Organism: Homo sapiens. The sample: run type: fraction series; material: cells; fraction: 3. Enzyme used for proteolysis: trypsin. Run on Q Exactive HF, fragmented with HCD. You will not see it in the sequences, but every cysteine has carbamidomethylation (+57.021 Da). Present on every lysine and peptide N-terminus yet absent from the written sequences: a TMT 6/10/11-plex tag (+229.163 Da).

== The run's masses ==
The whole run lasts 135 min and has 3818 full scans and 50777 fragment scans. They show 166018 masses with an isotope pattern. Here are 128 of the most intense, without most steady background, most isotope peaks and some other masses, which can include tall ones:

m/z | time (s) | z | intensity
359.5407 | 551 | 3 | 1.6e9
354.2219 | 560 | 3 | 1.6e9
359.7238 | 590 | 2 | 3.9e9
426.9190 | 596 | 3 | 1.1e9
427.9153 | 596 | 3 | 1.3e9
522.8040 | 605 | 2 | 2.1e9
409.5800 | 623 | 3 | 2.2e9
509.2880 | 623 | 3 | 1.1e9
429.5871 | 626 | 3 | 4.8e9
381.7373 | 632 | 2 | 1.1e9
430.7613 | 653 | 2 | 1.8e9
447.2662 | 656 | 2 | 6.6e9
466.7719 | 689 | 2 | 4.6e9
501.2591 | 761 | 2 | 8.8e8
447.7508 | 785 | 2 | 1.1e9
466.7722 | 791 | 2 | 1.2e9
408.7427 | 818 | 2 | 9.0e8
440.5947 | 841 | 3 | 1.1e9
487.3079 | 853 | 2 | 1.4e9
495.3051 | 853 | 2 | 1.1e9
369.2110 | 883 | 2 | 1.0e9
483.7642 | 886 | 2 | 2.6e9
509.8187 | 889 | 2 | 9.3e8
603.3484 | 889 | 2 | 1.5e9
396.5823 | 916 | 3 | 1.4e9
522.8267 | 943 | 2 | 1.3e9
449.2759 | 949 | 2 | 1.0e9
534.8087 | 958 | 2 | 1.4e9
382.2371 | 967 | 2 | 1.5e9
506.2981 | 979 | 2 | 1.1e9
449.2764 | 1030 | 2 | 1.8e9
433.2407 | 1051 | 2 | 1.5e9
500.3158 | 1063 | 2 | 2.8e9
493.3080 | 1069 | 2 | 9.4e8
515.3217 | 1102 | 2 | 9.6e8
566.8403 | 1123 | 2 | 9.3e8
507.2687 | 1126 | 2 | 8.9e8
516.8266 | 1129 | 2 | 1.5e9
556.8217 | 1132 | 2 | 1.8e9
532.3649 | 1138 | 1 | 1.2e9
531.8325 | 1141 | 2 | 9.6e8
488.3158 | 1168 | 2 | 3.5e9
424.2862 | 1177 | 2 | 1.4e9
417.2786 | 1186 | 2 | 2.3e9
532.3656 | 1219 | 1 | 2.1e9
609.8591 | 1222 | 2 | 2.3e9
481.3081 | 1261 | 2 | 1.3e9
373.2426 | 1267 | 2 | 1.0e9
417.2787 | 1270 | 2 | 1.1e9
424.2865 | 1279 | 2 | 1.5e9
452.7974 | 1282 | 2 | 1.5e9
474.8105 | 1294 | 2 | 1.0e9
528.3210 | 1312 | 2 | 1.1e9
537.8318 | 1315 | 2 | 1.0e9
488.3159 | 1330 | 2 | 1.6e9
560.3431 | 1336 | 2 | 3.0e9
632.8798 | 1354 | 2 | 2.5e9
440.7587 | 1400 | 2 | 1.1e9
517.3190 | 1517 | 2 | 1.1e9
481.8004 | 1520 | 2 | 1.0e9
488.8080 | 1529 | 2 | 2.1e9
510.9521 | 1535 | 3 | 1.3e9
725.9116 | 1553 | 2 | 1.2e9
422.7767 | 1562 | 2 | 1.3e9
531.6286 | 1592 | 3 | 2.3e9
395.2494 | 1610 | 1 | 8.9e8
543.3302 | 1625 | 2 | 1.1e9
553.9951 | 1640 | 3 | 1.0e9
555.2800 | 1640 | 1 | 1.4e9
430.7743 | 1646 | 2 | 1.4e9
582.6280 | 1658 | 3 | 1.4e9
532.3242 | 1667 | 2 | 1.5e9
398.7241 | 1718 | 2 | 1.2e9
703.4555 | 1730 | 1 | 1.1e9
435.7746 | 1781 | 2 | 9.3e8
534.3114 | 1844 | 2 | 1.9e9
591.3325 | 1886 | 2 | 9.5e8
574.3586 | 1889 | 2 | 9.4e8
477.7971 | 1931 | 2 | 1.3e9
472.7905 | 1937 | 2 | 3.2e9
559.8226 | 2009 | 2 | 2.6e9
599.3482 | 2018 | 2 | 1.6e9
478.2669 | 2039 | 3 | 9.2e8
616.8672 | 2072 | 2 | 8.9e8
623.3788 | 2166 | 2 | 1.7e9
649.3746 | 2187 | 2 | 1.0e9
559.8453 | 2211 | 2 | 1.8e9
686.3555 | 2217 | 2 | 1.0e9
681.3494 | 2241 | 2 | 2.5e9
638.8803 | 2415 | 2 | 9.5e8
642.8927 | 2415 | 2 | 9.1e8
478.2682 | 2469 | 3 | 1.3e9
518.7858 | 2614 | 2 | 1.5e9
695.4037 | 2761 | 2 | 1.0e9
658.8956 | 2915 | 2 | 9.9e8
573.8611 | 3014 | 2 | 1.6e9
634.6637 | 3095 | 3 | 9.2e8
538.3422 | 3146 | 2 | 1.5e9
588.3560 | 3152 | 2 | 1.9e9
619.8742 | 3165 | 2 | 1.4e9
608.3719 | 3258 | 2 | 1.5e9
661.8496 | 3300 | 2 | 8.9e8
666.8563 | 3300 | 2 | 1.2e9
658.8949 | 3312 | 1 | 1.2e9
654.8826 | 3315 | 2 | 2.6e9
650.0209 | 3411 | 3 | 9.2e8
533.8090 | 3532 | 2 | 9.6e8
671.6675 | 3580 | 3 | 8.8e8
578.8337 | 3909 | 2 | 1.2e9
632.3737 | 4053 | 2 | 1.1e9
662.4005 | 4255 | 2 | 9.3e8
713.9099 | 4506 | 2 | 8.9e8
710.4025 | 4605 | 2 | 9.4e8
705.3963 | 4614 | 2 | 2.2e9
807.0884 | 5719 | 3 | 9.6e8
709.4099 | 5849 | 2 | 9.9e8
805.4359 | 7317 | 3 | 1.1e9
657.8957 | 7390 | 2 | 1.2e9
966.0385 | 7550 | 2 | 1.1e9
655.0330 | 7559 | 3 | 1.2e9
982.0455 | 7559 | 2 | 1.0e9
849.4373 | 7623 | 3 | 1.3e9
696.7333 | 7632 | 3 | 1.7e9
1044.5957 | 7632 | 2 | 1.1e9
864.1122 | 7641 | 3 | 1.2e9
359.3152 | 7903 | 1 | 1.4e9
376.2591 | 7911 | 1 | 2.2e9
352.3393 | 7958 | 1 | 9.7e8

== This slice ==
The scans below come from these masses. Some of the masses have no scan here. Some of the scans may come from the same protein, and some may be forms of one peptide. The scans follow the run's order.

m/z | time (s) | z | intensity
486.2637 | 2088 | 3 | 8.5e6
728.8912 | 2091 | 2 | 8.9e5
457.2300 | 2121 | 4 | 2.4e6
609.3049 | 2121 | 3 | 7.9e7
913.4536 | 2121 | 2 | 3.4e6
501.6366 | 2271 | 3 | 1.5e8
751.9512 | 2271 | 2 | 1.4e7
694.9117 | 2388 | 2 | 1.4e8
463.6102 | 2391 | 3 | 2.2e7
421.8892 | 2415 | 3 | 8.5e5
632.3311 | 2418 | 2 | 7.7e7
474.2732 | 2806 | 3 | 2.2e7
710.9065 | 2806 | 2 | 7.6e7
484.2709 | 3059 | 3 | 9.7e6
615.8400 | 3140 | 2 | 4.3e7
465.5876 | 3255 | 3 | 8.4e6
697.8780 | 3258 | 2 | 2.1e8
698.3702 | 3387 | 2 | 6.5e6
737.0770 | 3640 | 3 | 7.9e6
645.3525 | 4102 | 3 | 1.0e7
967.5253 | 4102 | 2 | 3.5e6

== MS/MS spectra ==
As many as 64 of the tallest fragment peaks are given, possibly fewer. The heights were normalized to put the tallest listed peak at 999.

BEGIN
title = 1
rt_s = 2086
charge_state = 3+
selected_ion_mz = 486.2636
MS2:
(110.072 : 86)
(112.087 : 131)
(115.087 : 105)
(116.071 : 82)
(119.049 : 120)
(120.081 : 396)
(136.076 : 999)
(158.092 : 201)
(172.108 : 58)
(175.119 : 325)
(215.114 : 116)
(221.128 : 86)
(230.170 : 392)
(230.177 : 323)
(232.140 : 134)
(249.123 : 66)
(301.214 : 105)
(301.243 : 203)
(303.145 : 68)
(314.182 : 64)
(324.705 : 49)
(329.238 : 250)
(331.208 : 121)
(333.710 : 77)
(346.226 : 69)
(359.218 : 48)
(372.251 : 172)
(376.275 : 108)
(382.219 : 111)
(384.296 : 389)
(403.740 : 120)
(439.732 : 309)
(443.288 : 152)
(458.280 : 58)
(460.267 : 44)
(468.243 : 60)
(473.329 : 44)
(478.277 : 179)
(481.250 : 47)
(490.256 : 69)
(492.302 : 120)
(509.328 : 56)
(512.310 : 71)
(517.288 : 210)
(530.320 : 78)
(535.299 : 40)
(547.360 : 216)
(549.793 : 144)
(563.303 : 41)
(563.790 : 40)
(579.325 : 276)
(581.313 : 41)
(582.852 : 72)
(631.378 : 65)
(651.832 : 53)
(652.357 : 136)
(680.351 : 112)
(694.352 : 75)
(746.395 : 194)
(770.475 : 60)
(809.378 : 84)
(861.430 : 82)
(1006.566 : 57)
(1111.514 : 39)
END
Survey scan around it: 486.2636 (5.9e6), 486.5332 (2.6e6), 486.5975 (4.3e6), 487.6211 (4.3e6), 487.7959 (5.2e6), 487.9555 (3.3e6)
Call: VYRDDTFVGR
Certainty: 99%
Protein: Isoform 2 of NHS-like protein 3 (NHSL3, Q9P206-2) (or a close relative)
Marked peaks: 112.087 (R-NH3 immonium) | 120.081 (F immonium) | 136.076 (Y immonium) | 158.092 (y1-NH3) | 175.119 (y1) | 215.114 (y2-NH3) | 221.128 (internal TF-CO) | 230.170 (tag ion) | 232.140 (y2) | 249.123 (internal TF) | 301.243 (a1) | 314.182 (y3-NH3) | 324.705 (b3++) | 329.238 (b1) | 331.208 (y3) | 382.219 (b4++) | 439.732 (b5++) | 460.267 (y4-H2O) | 478.277 (y4) | 481.250 (b6-H2O++) | 490.256 (b6++) | 492.302 (b2) | 563.790 (b7++) | 579.325 (y5) | 631.378 (b3-NH3) | 694.352 (y6) | 809.378 (y7) | 861.430 (b5-NH3) | 1111.514 (y9-NH3)

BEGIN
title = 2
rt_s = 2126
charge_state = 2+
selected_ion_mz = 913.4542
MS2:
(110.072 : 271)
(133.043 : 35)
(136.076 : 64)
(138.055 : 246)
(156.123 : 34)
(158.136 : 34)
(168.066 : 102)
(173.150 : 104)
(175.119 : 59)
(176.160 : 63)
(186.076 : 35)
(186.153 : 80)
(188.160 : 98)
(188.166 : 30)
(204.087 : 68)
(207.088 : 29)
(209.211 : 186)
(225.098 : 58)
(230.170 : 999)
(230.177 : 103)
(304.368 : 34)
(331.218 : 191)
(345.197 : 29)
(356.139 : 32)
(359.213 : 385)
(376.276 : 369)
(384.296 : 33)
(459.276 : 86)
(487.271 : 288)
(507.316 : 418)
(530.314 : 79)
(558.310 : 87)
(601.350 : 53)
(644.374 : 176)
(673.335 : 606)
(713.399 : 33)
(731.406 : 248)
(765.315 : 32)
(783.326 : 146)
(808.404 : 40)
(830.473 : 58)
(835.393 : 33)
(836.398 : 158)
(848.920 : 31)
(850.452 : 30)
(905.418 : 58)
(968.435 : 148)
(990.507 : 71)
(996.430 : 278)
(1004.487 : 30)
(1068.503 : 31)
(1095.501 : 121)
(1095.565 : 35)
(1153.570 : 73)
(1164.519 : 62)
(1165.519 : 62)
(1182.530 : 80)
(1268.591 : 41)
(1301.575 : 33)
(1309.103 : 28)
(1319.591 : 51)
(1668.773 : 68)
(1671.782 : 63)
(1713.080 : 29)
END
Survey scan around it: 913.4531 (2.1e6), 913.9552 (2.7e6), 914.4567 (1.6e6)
Call: EQADYCVSHMK
Certainty: 99%
Protein: Spectrin alpha chain, non-erythrocytic 1 (SPTAN1, Q13813)
Marked peaks: 110.072 (H immonium) | 133.043 (C(cam) immonium) | 136.076 (Y immonium) | 207.088 (internal SH-H2O) | 225.098 (internal SH) | 230.170 (tag ion) | 331.218 (a1) | 356.139 (internal SHM) | 359.213 (b1) | 376.276 (y1) | 459.276 (a2) | 487.271 (b2) | 507.316 (y2) | 530.314 (a3) | 558.310 (b3) | 644.374 (y3) | 673.335 (b4) | 713.399 (y4-H2O) | 731.406 (y4) | 808.404 (a5) | 830.473 (y5) | 836.398 (b5) | 968.435 (a6) | 990.507 (y6) | 996.430 (b6) | 1095.501 (b7) | 1153.570 (y7) | 1164.519 (b8-H2O) | 1165.519 (b8-H2O M+1) | 1182.530 (b8) | 1268.591 (y8) | 1301.575 (b9-H2O) | 1319.591 (b9)

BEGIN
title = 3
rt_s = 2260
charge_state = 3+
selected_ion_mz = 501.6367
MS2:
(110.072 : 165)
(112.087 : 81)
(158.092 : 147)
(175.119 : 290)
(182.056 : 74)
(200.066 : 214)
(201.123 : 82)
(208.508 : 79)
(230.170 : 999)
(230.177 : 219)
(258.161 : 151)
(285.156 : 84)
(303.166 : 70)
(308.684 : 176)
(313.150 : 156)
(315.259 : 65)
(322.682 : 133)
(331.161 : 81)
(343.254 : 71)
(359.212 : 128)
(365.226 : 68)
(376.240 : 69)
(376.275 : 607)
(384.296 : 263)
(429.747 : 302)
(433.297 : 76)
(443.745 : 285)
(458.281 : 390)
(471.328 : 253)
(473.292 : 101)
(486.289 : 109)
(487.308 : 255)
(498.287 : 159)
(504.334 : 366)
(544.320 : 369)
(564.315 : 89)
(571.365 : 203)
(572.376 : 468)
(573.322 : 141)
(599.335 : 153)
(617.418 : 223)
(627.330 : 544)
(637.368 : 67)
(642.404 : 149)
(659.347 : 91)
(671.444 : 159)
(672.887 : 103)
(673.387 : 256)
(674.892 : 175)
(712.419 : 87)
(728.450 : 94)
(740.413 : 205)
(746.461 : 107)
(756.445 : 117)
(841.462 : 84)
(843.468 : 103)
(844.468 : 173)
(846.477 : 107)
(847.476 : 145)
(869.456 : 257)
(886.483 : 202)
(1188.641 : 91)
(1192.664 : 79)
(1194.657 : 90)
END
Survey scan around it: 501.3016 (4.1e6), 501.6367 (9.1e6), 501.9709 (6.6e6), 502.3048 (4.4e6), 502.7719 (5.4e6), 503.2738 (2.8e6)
Call: ERELELQK
Certainty: 99%
Protein: Spectrin alpha chain, non-erythrocytic 1 (SPTAN1, Q13813)
Marked peaks: 112.087 (R-NH3 immonium) | 230.170 (tag ion) | 258.161 (b2++) | 322.682 (b3++) | 359.212 (b1) | 376.275 (y1) | 443.745 (b5++) | 486.289 (y6-NH3++) | 487.308 (y2-NH3) | 498.287 (b2-NH3) | 504.334 (y2) | 564.315 (b7++) | 617.418 (y3) | 627.330 (b3-NH3) | 728.450 (y4-H2O) | 740.413 (b4-NH3) | 746.461 (y4) | 869.456 (b5-NH3) | 886.483 (b5)

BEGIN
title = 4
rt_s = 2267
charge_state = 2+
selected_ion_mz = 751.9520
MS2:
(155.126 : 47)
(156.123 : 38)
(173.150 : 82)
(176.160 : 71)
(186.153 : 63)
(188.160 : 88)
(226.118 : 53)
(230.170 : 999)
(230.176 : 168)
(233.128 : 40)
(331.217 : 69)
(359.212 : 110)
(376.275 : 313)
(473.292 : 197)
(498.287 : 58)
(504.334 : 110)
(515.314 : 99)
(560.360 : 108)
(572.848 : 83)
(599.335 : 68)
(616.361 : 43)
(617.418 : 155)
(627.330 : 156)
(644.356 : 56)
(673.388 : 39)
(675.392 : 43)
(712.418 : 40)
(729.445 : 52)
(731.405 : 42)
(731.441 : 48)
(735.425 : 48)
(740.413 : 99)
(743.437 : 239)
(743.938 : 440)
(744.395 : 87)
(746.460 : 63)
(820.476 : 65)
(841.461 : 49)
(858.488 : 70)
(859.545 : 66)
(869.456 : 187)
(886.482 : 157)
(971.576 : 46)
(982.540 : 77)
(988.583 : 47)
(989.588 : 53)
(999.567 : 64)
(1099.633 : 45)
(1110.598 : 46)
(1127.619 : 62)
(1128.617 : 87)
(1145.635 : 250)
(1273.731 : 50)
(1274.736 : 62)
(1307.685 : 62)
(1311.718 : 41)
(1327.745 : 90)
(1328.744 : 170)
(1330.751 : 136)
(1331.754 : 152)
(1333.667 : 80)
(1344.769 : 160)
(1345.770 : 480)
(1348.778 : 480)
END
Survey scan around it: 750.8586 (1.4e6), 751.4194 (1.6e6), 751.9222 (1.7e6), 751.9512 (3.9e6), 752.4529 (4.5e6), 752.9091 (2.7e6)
Same neutral mass as scan 3, in a different charge state and at about the same time. Recurring here: scan 3's b1, b5, y1, y2, y3 and y4.
Call: ERELELQK
Certainty: 99%
Protein: Spectrin alpha chain, non-erythrocytic 1 (SPTAN1, Q13813)
Marked peaks: 230.170 (tag ion) | 331.217 (a1) | 359.212 (b1) | 376.275 (y1) | 498.287 (b2-NH3) | 504.334 (y2) | 515.314 (b2) | 572.848 (y7++) | 616.361 (a3) | 617.418 (y3) | 627.330 (b3-NH3) | 644.356 (b3) | 740.413 (b4-NH3) | 743.437 (parent-NH3++) | 746.460 (y4) | 858.488 (a5) | 859.545 (y5) | 869.456 (b5-NH3) | 886.482 (b5) | 971.576 (a6) | 982.540 (b6-NH3) | 988.583 (y6) | 989.588 (y6 M+1) | 999.567 (b6) | 1099.633 (a7) | 1110.598 (b7-NH3) | 1127.619 (b7) | 1128.617 (b7 M+1)

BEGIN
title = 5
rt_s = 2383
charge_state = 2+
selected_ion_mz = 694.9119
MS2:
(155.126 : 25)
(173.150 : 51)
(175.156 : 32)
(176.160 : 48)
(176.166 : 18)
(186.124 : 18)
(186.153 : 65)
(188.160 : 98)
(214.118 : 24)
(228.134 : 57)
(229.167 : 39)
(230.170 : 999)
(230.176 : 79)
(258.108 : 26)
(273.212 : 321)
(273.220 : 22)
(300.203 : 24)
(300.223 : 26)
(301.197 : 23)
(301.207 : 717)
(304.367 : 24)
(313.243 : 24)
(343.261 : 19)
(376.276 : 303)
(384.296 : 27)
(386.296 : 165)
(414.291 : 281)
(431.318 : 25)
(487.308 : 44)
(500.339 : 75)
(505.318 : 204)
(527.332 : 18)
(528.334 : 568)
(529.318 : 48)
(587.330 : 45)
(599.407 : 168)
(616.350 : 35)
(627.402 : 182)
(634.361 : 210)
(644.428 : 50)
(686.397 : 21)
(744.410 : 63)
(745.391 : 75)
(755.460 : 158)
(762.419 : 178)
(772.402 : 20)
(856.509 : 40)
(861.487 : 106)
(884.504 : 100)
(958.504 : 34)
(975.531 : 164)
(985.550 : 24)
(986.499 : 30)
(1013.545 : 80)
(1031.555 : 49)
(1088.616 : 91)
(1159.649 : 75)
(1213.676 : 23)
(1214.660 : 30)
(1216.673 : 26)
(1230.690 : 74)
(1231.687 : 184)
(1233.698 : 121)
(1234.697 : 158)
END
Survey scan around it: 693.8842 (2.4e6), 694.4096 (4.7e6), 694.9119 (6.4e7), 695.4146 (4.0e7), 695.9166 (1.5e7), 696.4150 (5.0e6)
Call: AINVQEEK
Certainty: 99%
Protein: Spectrin alpha chain, non-erythrocytic 1 (SPTAN1, Q13813)
Marked peaks: 186.124 (internal NV-CO) | 214.118 (internal NV) | 228.134 (internal IN) | 230.170 (tag ion) | 258.108 (internal QE) | 273.212 (a1) | 301.207 (b1) | 376.276 (y1) | 386.296 (a2) | 414.291 (b2) | 487.308 (y2-H2O) | 500.339 (a3) | 505.318 (y2) | 528.334 (b3) | 599.407 (a4) | 616.350 (y3-H2O) | 627.402 (b4) | 634.361 (y3) | 686.397 (parent-NH3++) | 744.410 (y4-H2O) | 745.391 (y4-NH3) | 755.460 (b5) | 762.419 (y4) | 856.509 (a6) | 861.487 (y5) | 884.504 (b6) | 958.504 (y6-NH3) | 975.531 (y6) | 985.550 (a7) | 1013.545 (b7) | 1088.616 (y7)

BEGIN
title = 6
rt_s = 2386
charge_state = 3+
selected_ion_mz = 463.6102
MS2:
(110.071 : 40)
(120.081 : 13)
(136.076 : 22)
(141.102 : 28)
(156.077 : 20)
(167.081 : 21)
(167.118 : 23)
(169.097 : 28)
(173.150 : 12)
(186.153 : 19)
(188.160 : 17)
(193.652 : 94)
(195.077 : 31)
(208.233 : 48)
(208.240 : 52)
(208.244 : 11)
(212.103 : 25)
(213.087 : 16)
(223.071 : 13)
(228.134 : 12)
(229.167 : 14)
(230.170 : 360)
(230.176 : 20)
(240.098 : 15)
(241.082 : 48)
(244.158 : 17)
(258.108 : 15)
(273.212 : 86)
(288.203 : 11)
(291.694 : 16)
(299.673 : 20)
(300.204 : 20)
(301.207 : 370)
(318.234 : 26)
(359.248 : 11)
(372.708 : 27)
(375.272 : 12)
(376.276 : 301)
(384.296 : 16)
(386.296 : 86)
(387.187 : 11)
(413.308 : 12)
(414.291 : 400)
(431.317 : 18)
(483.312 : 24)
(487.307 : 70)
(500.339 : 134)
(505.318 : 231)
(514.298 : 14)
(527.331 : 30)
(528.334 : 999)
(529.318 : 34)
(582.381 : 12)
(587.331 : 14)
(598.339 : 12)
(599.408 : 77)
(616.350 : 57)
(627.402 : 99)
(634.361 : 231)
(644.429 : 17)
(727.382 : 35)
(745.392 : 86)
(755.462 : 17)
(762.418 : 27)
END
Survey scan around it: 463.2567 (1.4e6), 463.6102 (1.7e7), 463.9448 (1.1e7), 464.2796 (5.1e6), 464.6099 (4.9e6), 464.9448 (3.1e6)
The same neutral mass as scan 5, in a different charge state and at about the same time. The peaks in common include scan 5's b2, b3, b4, b5, y1, y2, y3 and y4.
Call: AINVQEEK
Certainty: 99%
Protein: Spectrin alpha chain, non-erythrocytic 1 (SPTAN1, Q13813)
Marked peaks: 228.134 (internal IN) | 230.170 (tag ion) | 240.098 (internal QE-H2O) | 244.158 (y2-H2O++) | 258.108 (internal QE) | 273.212 (a1) | 301.207 (b1) | 359.248 (y1-NH3) | 372.708 (y4-H2O++) | 376.276 (y1) | 386.296 (a2) | 414.291 (b2) | 487.307 (y2-H2O) | 500.339 (a3) | 505.318 (y2) | 528.334 (b3) | 599.408 (a4) | 616.350 (y3-H2O) | 627.402 (b4) | 634.361 (y3) | 745.392 (y4-NH3) | 755.462 (b5) | 762.418 (y4)

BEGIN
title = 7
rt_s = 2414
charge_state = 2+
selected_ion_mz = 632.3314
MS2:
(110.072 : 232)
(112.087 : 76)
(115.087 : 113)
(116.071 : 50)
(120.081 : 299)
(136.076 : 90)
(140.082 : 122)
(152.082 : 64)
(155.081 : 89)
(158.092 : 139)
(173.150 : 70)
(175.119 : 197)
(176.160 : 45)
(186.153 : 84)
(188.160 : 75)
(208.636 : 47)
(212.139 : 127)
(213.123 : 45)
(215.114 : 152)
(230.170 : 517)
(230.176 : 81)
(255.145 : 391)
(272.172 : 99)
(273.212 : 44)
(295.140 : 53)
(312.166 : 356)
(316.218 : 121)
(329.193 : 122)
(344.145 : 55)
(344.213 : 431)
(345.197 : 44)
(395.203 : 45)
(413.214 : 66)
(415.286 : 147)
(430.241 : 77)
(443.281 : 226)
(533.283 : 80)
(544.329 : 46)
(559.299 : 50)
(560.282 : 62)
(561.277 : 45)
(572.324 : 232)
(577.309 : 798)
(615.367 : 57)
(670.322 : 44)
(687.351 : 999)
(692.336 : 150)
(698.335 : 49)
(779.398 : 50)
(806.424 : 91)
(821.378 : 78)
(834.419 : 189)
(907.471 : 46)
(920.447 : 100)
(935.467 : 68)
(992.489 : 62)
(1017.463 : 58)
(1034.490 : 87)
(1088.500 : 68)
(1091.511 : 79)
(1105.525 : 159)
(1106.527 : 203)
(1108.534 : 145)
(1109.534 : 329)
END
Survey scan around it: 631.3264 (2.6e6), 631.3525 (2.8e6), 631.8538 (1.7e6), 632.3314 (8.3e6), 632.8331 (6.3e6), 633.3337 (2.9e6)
Call: NVEDFTGPR
Certainty: 99%
Protein: Signal peptidase complex subunit 3 (SPCS3, P61009)
Marked peaks: 112.087 (R-NH3 immonium) | 120.081 (F immonium) | 155.081 (internal GP) | 158.092 (y1-NH3) | 175.119 (y1) | 230.170 (tag ion) | 255.145 (y2-NH3) | 272.172 (y2) | 312.166 (y3-NH3) | 316.218 (a1) | 329.193 (y3) | 344.145 (internal VED) | 344.213 (b1) | 413.214 (y4-NH3) | 415.286 (a2) | 430.241 (y4) | 443.281 (b2) | 544.329 (a3) | 559.299 (y5-H2O) | 560.282 (y5-NH3) | 572.324 (b3) | 577.309 (y5) | 670.322 (b4-NH3) | 687.351 (b4) | 692.336 (y6) | 806.424 (a5) | 821.378 (y7) | 834.419 (b5) | 907.471 (a6) | 920.447 (y8) | 935.467 (b6) | 992.489 (b7)

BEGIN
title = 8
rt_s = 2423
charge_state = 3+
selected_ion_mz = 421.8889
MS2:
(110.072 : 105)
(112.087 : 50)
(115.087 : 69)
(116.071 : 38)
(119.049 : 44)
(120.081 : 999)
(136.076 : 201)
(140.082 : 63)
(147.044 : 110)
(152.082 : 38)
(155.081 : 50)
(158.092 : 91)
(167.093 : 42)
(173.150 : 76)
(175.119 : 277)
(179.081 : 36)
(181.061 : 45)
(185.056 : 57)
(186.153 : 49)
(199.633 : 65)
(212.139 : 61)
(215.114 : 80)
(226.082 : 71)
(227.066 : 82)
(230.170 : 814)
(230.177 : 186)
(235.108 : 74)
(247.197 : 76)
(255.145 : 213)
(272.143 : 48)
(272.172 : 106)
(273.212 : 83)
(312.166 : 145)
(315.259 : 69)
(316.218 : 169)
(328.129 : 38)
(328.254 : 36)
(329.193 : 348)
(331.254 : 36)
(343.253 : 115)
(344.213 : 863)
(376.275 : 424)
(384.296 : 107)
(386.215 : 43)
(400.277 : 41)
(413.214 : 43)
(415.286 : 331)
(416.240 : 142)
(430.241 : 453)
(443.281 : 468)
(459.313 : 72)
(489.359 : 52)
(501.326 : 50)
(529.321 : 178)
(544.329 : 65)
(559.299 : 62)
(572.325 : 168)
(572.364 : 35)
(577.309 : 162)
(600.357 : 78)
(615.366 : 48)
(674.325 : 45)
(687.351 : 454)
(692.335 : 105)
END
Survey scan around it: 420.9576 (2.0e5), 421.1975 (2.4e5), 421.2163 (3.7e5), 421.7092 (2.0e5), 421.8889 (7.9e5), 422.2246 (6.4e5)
The same neutral mass as scan 7, at another charge and at about the same time. The peaks in common include scan 7's b3, b4, y1, y2, y3, y4, y5 and y6.
Call: NVEDFTGPR
Certainty: 99%
Protein: Signal peptidase complex subunit 3 (SPCS3, P61009)
Marked peaks: 112.087 (R-NH3 immonium) | 120.081 (F immonium) | 155.081 (internal GP) | 158.092 (y1-NH3) | 175.119 (y1) | 230.170 (tag ion) | 255.145 (y2-NH3) | 272.172 (y2) | 312.166 (y3-NH3) | 316.218 (a1) | 329.193 (y3) | 344.213 (b1) | 413.214 (y4-NH3) | 415.286 (a2) | 430.241 (y4) | 443.281 (b2) | 544.329 (a3) | 559.299 (y5-H2O) | 572.325 (b3) | 577.309 (y5) | 674.325 (y6-H2O) | 687.351 (b4) | 692.335 (y6)

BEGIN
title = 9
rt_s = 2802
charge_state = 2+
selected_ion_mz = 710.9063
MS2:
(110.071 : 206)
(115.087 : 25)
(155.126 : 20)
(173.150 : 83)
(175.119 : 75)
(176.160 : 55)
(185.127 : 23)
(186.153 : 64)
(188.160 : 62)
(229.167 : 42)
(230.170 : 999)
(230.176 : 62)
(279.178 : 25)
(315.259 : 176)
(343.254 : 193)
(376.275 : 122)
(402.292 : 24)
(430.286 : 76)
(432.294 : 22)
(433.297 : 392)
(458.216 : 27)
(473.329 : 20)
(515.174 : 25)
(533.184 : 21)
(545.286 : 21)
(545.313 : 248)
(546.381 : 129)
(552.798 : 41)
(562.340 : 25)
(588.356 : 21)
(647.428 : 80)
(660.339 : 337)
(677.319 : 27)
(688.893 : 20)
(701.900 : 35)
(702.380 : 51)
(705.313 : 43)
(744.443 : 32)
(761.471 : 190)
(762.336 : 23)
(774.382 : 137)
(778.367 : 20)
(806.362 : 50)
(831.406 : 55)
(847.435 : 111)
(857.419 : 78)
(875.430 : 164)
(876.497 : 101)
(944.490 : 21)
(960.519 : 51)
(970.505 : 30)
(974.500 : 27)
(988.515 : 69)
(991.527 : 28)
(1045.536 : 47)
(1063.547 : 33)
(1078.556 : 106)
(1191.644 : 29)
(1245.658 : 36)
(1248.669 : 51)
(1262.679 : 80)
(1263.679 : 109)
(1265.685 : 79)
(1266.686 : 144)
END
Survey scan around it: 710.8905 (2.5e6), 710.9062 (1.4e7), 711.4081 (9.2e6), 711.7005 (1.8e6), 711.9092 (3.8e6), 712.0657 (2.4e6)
Call: LSDDNTIGK
Certainty: 99%
Protein: Spectrin alpha chain, non-erythrocytic 1 (SPTAN1, Q13813)
Marked peaks: 230.170 (tag ion) | 315.259 (a1) | 343.254 (b1) | 376.275 (y1) | 402.292 (a2) | 430.286 (b2) | 433.297 (y2) | 545.313 (b3) | 546.381 (y3) | 647.428 (y4) | 660.339 (b4) | 701.900 (parent-H2O++) | 744.443 (y5-NH3) | 761.471 (y5) | 774.382 (b5) | 847.435 (a6) | 857.419 (b6-H2O) | 875.430 (b6) | 876.497 (y6) | 960.519 (a7) | 970.505 (b7-H2O) | 974.500 (y7-NH3) | 988.515 (b7) | 991.527 (y7) | 1045.536 (b8) | 1078.556 (y8)

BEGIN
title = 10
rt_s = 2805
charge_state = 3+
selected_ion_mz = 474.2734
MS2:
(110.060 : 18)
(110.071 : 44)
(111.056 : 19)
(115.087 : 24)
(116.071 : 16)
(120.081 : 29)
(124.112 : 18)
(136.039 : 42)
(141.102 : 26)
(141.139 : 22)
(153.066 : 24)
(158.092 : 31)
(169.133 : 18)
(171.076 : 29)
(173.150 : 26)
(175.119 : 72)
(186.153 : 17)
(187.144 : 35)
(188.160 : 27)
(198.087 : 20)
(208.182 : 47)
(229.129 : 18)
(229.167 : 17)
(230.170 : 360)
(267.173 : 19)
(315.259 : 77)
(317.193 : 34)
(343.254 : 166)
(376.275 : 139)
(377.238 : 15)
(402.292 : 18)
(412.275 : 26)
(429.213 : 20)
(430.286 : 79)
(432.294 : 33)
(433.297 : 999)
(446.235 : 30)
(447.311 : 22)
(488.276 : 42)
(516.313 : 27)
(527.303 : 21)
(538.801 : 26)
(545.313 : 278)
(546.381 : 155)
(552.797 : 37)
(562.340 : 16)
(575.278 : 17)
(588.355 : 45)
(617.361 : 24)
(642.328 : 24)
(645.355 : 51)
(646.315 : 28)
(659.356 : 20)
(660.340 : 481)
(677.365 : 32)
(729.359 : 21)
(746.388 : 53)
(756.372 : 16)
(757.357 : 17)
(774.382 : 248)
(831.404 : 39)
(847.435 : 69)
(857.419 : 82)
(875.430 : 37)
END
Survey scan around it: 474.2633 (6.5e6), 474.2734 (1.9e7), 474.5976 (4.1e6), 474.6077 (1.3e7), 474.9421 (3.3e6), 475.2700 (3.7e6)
Same neutral mass as scan 9, in a different charge state and at about the same time. Recurring here: scan 9's b2, b3, b4, b5, b6, y1, y2 and y3.
Call: LSDDNTIGK
Certainty: 99%
Protein: Spectrin alpha chain, non-erythrocytic 1 (SPTAN1, Q13813)
Marked peaks: 230.170 (tag ion) | 315.259 (a1) | 343.254 (b1) | 376.275 (y1) | 402.292 (a2) | 412.275 (b2-H2O) | 430.286 (b2) | 433.297 (y2) | 527.303 (b3-H2O) | 545.313 (b3) | 546.381 (y3) | 642.328 (b4-H2O) | 660.340 (b4) | 746.388 (a5) | 756.372 (b5-H2O) | 757.357 (b5-NH3) | 774.382 (b5) | 847.435 (a6) | 857.419 (b6-H2O) | 875.430 (b6)
Probable co-eluting peptide: FRELAEEAAR (3+), giving 175.119 (y1) | 317.193 (y3) | 446.235 (y4) | 575.278 (y5) | 646.315 (y6)

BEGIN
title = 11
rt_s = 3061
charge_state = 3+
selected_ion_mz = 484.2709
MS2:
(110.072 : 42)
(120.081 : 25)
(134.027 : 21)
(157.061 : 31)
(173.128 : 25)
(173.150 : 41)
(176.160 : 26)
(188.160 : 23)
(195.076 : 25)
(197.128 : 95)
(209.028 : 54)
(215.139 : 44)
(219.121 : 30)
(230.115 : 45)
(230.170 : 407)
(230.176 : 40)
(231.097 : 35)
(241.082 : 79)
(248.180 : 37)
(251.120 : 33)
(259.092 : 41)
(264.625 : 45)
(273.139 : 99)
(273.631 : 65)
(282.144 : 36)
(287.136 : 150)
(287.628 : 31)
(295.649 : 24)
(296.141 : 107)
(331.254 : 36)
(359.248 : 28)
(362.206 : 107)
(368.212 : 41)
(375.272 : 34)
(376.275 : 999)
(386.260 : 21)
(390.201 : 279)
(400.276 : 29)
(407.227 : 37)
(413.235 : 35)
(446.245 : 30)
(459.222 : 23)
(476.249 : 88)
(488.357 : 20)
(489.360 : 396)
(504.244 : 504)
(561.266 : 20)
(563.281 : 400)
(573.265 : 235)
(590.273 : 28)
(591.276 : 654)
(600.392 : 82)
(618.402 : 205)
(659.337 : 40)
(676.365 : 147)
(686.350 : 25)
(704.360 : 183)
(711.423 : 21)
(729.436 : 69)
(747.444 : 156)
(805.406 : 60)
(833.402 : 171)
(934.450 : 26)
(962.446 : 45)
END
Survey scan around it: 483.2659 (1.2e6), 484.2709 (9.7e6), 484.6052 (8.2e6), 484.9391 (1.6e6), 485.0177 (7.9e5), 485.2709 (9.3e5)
Call: CNSLEEIK
Certainty: 99%
Protein: Spectrin alpha chain, non-erythrocytic 1 (SPTAN1, Q13813)
Marked peaks: 230.170 (tag ion) | 231.097 (internal EE-CO) | 241.082 (internal EE-H2O) | 259.092 (internal EE) | 359.248 (y1-NH3) | 362.206 (a1) | 376.275 (y1) | 390.201 (b1) | 476.249 (a2) | 489.360 (y2) | 504.244 (b2) | 563.281 (a3) | 573.265 (b3-H2O) | 591.276 (b3) | 600.392 (y3-H2O) | 618.402 (y3) | 676.365 (a4) | 686.350 (b4-H2O) | 704.360 (b4) | 729.436 (y4-H2O) | 747.444 (y4) | 805.406 (a5) | 833.402 (b5) | 934.450 (a6) | 962.446 (b6)

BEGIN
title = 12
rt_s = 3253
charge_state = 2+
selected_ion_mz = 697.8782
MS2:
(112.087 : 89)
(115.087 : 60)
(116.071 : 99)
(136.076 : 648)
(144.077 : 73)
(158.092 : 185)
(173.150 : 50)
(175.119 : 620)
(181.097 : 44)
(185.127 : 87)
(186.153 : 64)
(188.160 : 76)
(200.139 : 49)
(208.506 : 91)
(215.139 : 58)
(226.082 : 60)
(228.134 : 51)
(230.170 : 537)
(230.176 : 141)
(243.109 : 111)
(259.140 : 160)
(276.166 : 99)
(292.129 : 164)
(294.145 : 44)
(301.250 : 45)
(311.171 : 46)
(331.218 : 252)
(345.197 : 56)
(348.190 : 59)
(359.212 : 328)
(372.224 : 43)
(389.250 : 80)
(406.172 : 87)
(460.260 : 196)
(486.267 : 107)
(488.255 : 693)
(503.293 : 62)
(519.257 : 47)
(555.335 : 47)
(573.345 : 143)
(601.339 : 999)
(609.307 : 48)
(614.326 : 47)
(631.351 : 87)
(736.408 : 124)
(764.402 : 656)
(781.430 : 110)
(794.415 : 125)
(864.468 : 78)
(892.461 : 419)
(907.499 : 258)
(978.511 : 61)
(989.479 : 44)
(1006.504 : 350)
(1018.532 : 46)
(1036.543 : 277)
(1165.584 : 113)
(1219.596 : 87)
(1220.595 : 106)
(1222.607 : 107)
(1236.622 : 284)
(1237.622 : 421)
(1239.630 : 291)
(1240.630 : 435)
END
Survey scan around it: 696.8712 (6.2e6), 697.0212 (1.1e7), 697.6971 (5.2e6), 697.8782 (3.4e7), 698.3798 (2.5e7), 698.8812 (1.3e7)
Call: EELYQNLTR
Certainty: 99%
Protein: Spectrin alpha chain, non-erythrocytic 1 (SPTAN1, Q13813)
Marked peaks: 112.087 (R-NH3 immonium) | 136.076 (Y immonium) | 158.092 (y1-NH3) | 175.119 (y1) | 200.139 (internal NL-CO) | 215.139 (internal LT) | 228.134 (internal NL) | 230.170 (tag ion) | 243.109 (internal QN) | 259.140 (y2-NH3) | 276.166 (y2) | 292.129 (internal YQ) | 331.218 (a1) | 359.212 (b1) | 372.224 (y3-NH3) | 389.250 (y3) | 406.172 (internal YQN) | 460.260 (a2) | 486.267 (y4-NH3) | 488.255 (b2) | 503.293 (y4) | 519.257 (internal LYQN) | 573.345 (a3) | 601.339 (b3) | 614.326 (y5-NH3) | 631.351 (y5) | 736.408 (a4) | 764.402 (b4) | 794.415 (y6) | 864.468 (a5) | 892.461 (b5) | 907.499 (y7) | 978.511 (a6) | 989.479 (b6-NH3) | 1006.504 (b6) | 1018.532 (y8-H2O) | 1036.543 (y8)

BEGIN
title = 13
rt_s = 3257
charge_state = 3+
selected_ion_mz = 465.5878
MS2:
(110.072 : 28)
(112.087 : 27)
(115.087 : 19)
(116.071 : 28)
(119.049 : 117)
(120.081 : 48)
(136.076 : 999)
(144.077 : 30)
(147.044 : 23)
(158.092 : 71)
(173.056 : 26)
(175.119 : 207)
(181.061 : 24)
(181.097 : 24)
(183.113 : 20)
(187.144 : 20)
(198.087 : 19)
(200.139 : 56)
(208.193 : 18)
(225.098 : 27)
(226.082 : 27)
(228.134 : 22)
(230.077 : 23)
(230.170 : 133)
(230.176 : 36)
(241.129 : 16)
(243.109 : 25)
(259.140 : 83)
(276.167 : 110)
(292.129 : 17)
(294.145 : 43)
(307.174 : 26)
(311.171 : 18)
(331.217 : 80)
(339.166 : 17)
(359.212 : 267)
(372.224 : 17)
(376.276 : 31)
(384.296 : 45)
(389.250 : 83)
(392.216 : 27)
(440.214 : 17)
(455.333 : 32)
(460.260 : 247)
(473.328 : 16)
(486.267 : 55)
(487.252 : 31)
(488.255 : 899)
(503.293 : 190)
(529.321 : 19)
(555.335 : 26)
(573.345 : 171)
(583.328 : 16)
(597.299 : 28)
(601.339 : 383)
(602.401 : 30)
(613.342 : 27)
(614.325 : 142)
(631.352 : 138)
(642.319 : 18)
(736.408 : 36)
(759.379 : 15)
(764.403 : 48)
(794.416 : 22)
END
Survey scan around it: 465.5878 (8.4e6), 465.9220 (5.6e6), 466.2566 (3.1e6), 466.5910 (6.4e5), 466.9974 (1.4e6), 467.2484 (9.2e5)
Same neutral mass as scan 12, in a different charge state and at about the same time. Shared peaks include scan 12's b3, b4, y1, y2, y3, y4, y5 and y6.
Call: EELYQNLTR
Certainty: 99%
Protein: Spectrin alpha chain, non-erythrocytic 1 (SPTAN1, Q13813)
Marked peaks: 112.087 (R-NH3 immonium) | 136.076 (Y immonium) | 158.092 (y1-NH3) | 175.119 (y1) | 200.139 (internal NL-CO) | 228.134 (internal NL) | 230.170 (tag ion) | 243.109 (internal QN) | 259.140 (y2-NH3) | 276.167 (y2) | 292.129 (internal YQ) | 307.174 (y5-H2O++) | 331.217 (a1) | 359.212 (b1) | 372.224 (y3-NH3) | 389.250 (y3) | 460.260 (a2) | 486.267 (y4-NH3) | 488.255 (b2) | 503.293 (y4) | 573.345 (a3) | 583.328 (b3-H2O) | 601.339 (b3) | 613.342 (y5-H2O) | 614.325 (y5-NH3) | 631.352 (y5) | 736.408 (a4) | 764.403 (b4) | 794.416 (y6)

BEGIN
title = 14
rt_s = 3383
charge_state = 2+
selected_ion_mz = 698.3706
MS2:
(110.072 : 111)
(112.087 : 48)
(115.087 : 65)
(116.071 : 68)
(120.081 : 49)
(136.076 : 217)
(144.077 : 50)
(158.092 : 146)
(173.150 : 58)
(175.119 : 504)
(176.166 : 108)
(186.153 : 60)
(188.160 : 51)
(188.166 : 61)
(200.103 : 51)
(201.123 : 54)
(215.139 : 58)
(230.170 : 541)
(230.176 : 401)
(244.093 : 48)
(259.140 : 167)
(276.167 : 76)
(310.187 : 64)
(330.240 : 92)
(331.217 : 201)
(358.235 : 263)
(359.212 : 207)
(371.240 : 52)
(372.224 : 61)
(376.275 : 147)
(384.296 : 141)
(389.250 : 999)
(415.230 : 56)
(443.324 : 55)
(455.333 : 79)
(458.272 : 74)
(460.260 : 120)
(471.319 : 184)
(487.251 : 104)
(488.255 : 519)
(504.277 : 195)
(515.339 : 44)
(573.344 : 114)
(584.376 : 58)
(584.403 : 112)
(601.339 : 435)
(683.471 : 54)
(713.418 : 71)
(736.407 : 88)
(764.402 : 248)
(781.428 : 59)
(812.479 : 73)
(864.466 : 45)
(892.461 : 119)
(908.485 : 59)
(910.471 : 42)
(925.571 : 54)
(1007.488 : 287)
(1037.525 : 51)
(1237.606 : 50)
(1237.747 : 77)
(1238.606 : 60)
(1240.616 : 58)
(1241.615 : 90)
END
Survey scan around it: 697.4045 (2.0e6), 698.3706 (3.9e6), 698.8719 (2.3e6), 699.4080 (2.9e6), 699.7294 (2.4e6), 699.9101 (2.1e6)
Against scan 12, the neutral mass is about 0.98 Da heavier. Shared peaks include that scan's b1, b2, b3, b4, b5, y1, y2 and y3. Shifted by that mass: that scan's b6 to 1007.488, y4 to 504.277, y7 to 908.485, y8 to 1037.525.
Call: EELYQN[Deamidated]LTR
Certainty: 99%
Protein: Spectrin alpha chain, non-erythrocytic 1 (SPTAN1, Q13813)
Marked peaks: 112.087 (R-NH3 immonium) | 136.076 (Y immonium) | 158.092 (y1-NH3) | 175.119 (y1) | 215.139 (internal LT) | 230.170 (tag ion) | 244.093 (internal QN[Deamidated]) | 259.140 (y2-NH3) | 276.167 (y2) | 331.217 (a1) | 359.212 (b1) | 371.240 (y3-H2O) | 372.224 (y3-NH3) | 389.250 (y3) | 460.260 (a2) | 487.251 (y4-NH3) | 488.255 (b2) | 504.277 (y4) | 573.344 (a3) | 601.339 (b3) | 736.407 (a4) | 764.402 (b4) | 864.466 (a5) | 892.461 (b5) | 908.485 (y7) | 1007.488 (b6) | 1037.525 (y8)

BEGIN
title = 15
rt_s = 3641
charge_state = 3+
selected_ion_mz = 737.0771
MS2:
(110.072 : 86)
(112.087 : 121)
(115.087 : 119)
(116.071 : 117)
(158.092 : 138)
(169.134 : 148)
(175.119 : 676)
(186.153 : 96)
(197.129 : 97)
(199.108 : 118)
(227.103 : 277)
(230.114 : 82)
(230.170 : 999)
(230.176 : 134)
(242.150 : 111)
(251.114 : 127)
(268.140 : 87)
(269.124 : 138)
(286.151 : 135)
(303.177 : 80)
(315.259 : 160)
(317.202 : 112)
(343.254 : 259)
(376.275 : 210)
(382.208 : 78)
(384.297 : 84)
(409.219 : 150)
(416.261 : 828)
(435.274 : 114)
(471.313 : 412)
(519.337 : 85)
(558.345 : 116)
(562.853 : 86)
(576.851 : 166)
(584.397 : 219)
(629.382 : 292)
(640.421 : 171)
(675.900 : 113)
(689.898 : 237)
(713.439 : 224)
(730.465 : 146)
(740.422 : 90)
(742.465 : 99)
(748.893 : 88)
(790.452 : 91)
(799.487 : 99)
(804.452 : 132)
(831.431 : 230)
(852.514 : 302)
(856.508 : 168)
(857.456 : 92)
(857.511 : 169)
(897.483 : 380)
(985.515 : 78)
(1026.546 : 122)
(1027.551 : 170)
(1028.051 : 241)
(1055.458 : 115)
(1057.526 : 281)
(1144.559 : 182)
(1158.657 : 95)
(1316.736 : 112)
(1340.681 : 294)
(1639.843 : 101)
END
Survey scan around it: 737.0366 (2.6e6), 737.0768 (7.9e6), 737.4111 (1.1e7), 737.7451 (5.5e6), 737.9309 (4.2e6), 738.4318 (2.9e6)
Call: LQLERPVSPETQADLQR
Certainty: 99%
Protein: Isoform 2 of NHS-like protein 3 (NHSL3, Q9P206-2) (or a close relative)
Marked peaks: 112.087 (R-NH3 immonium) | 158.092 (y1-NH3) | 169.134 (internal PV-CO) | 175.119 (y1) | 197.129 (internal PV) | 199.108 (internal PE-CO) | 227.103 (internal PE) | 230.114 (internal TQ) | 230.170 (tag ion) | 242.150 (internal QL) | 286.151 (y2-NH3) | 303.177 (y2) | 315.259 (a1) | 343.254 (b1) | 416.261 (y3) | 435.274 (b5++) | 471.313 (b2) | 576.851 (b8++) | 584.397 (b3) | 689.898 (b10++) | 713.439 (b4) | 740.422 (b11++) | 748.893 (y13++) | 804.452 (b12++) | 831.431 (y7) | 852.514 (b5-NH3) | 897.483 (b14++) | 1057.526 (y9) | 1144.559 (y10) | 1340.681 (y12)

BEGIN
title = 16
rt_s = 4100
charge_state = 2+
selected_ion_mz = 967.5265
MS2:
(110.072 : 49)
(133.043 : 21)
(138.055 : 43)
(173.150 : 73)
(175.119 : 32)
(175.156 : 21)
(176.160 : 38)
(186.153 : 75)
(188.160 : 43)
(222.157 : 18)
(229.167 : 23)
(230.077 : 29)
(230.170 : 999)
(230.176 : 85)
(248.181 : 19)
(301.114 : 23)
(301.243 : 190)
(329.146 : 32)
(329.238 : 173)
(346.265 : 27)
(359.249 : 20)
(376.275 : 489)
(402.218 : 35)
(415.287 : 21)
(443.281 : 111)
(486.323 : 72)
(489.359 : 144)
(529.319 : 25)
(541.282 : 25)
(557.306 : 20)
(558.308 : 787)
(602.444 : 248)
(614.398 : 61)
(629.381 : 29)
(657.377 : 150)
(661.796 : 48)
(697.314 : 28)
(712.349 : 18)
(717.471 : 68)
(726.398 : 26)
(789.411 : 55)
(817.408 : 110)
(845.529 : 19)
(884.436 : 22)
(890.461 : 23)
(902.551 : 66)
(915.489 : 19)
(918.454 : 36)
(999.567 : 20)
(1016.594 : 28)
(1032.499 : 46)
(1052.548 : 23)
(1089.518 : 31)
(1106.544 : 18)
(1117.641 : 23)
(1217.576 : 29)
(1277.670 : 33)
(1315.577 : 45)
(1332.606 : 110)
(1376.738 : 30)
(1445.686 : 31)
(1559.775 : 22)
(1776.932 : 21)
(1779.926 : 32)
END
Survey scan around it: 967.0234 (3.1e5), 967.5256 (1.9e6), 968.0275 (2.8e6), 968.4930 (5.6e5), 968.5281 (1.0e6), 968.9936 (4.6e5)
Call: VNDVCTNGQDLIK
Certainty: 99%
Protein: Spectrin alpha chain, non-erythrocytic 1 (SPTAN1, Q13813)
Marked peaks: 133.043 (C(cam) immonium) | 230.077 (internal ND) | 230.170 (tag ion) | 301.114 (internal GQD) | 301.243 (a1) | 329.146 (internal NDV) | 329.238 (b1) | 359.249 (y1-NH3) | 376.275 (y1) | 415.287 (a2) | 443.281 (b2) | 489.359 (y2) | 541.282 (b3-NH3) | 558.308 (b3) | 602.444 (y3) | 629.381 (a4) | 657.377 (b4) | 717.471 (y4) | 789.411 (a5) | 817.408 (b5) | 845.529 (y5) | 890.461 (a6) | 902.551 (y6) | 918.454 (b6) | 999.567 (y7-NH3) | 1016.594 (y7) | 1032.499 (b7) | 1089.518 (b8) | 1117.641 (y8) | 1217.576 (b9) | 1277.670 (y9) | 1315.577 (b10-NH3) | 1332.606 (b10) | 1376.738 (y10) | 1445.686 (b11)

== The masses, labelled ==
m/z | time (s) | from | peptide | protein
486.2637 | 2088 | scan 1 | VYRDDTFVGR | NHSL3 (or a close relative)
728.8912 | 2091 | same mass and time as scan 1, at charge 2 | VYRDDTFVGR | NHSL3 (or a close relative)
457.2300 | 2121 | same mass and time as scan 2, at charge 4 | EQADYCVSHMK | SPTAN1
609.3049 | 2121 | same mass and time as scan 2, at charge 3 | EQADYCVSHMK | SPTAN1
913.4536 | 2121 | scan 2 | EQADYCVSHMK | SPTAN1
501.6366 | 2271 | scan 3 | ERELELQK | SPTAN1
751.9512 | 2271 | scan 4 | ERELELQK | SPTAN1
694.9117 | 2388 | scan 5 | AINVQEEK | SPTAN1
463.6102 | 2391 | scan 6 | AINVQEEK | SPTAN1
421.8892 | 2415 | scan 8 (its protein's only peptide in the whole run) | NVEDFTGPR | SPCS3 (rests on one peptide)
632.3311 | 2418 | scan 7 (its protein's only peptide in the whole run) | NVEDFTGPR | SPCS3 (rests on one peptide)
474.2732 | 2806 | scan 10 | LSDDNTIGK | SPTAN1
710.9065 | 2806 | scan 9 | LSDDNTIGK | SPTAN1
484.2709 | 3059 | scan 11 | CNSLEEIK | SPTAN1
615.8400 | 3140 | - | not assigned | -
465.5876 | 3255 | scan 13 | EELYQNLTR | SPTAN1
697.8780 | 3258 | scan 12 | EELYQNLTR | SPTAN1
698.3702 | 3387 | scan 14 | EELYQN[Deamidated]LTR | SPTAN1
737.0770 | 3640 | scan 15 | LQLERPVSPETQADLQR | NHSL3 (or a close relative)
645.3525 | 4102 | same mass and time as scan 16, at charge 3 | VNDVCTNGQDLIK | SPTAN1
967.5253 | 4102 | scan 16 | VNDVCTNGQDLIK | SPTAN1

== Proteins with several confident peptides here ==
- Scans 1 and 15: 2 peptides of Isoform 2 of NHS-like protein 3 (NHSL3, Q9P206-2). These scans cover residues 299-308 and 981-997 of its 1094 residues. Each could also come from a close relative.
- Scans 2, 3, 4, 5, 6, 9, 10, 11, 12, 13, 14 and 16: 7 peptides of Spectrin alpha chain, non-erythrocytic 1 (SPTAN1, Q13813). These scans cover residues 1493-1500, 1830-1838, 1926-1938, 2120-2127, 2188-2195 and 2427-2446 of its 2472 residues.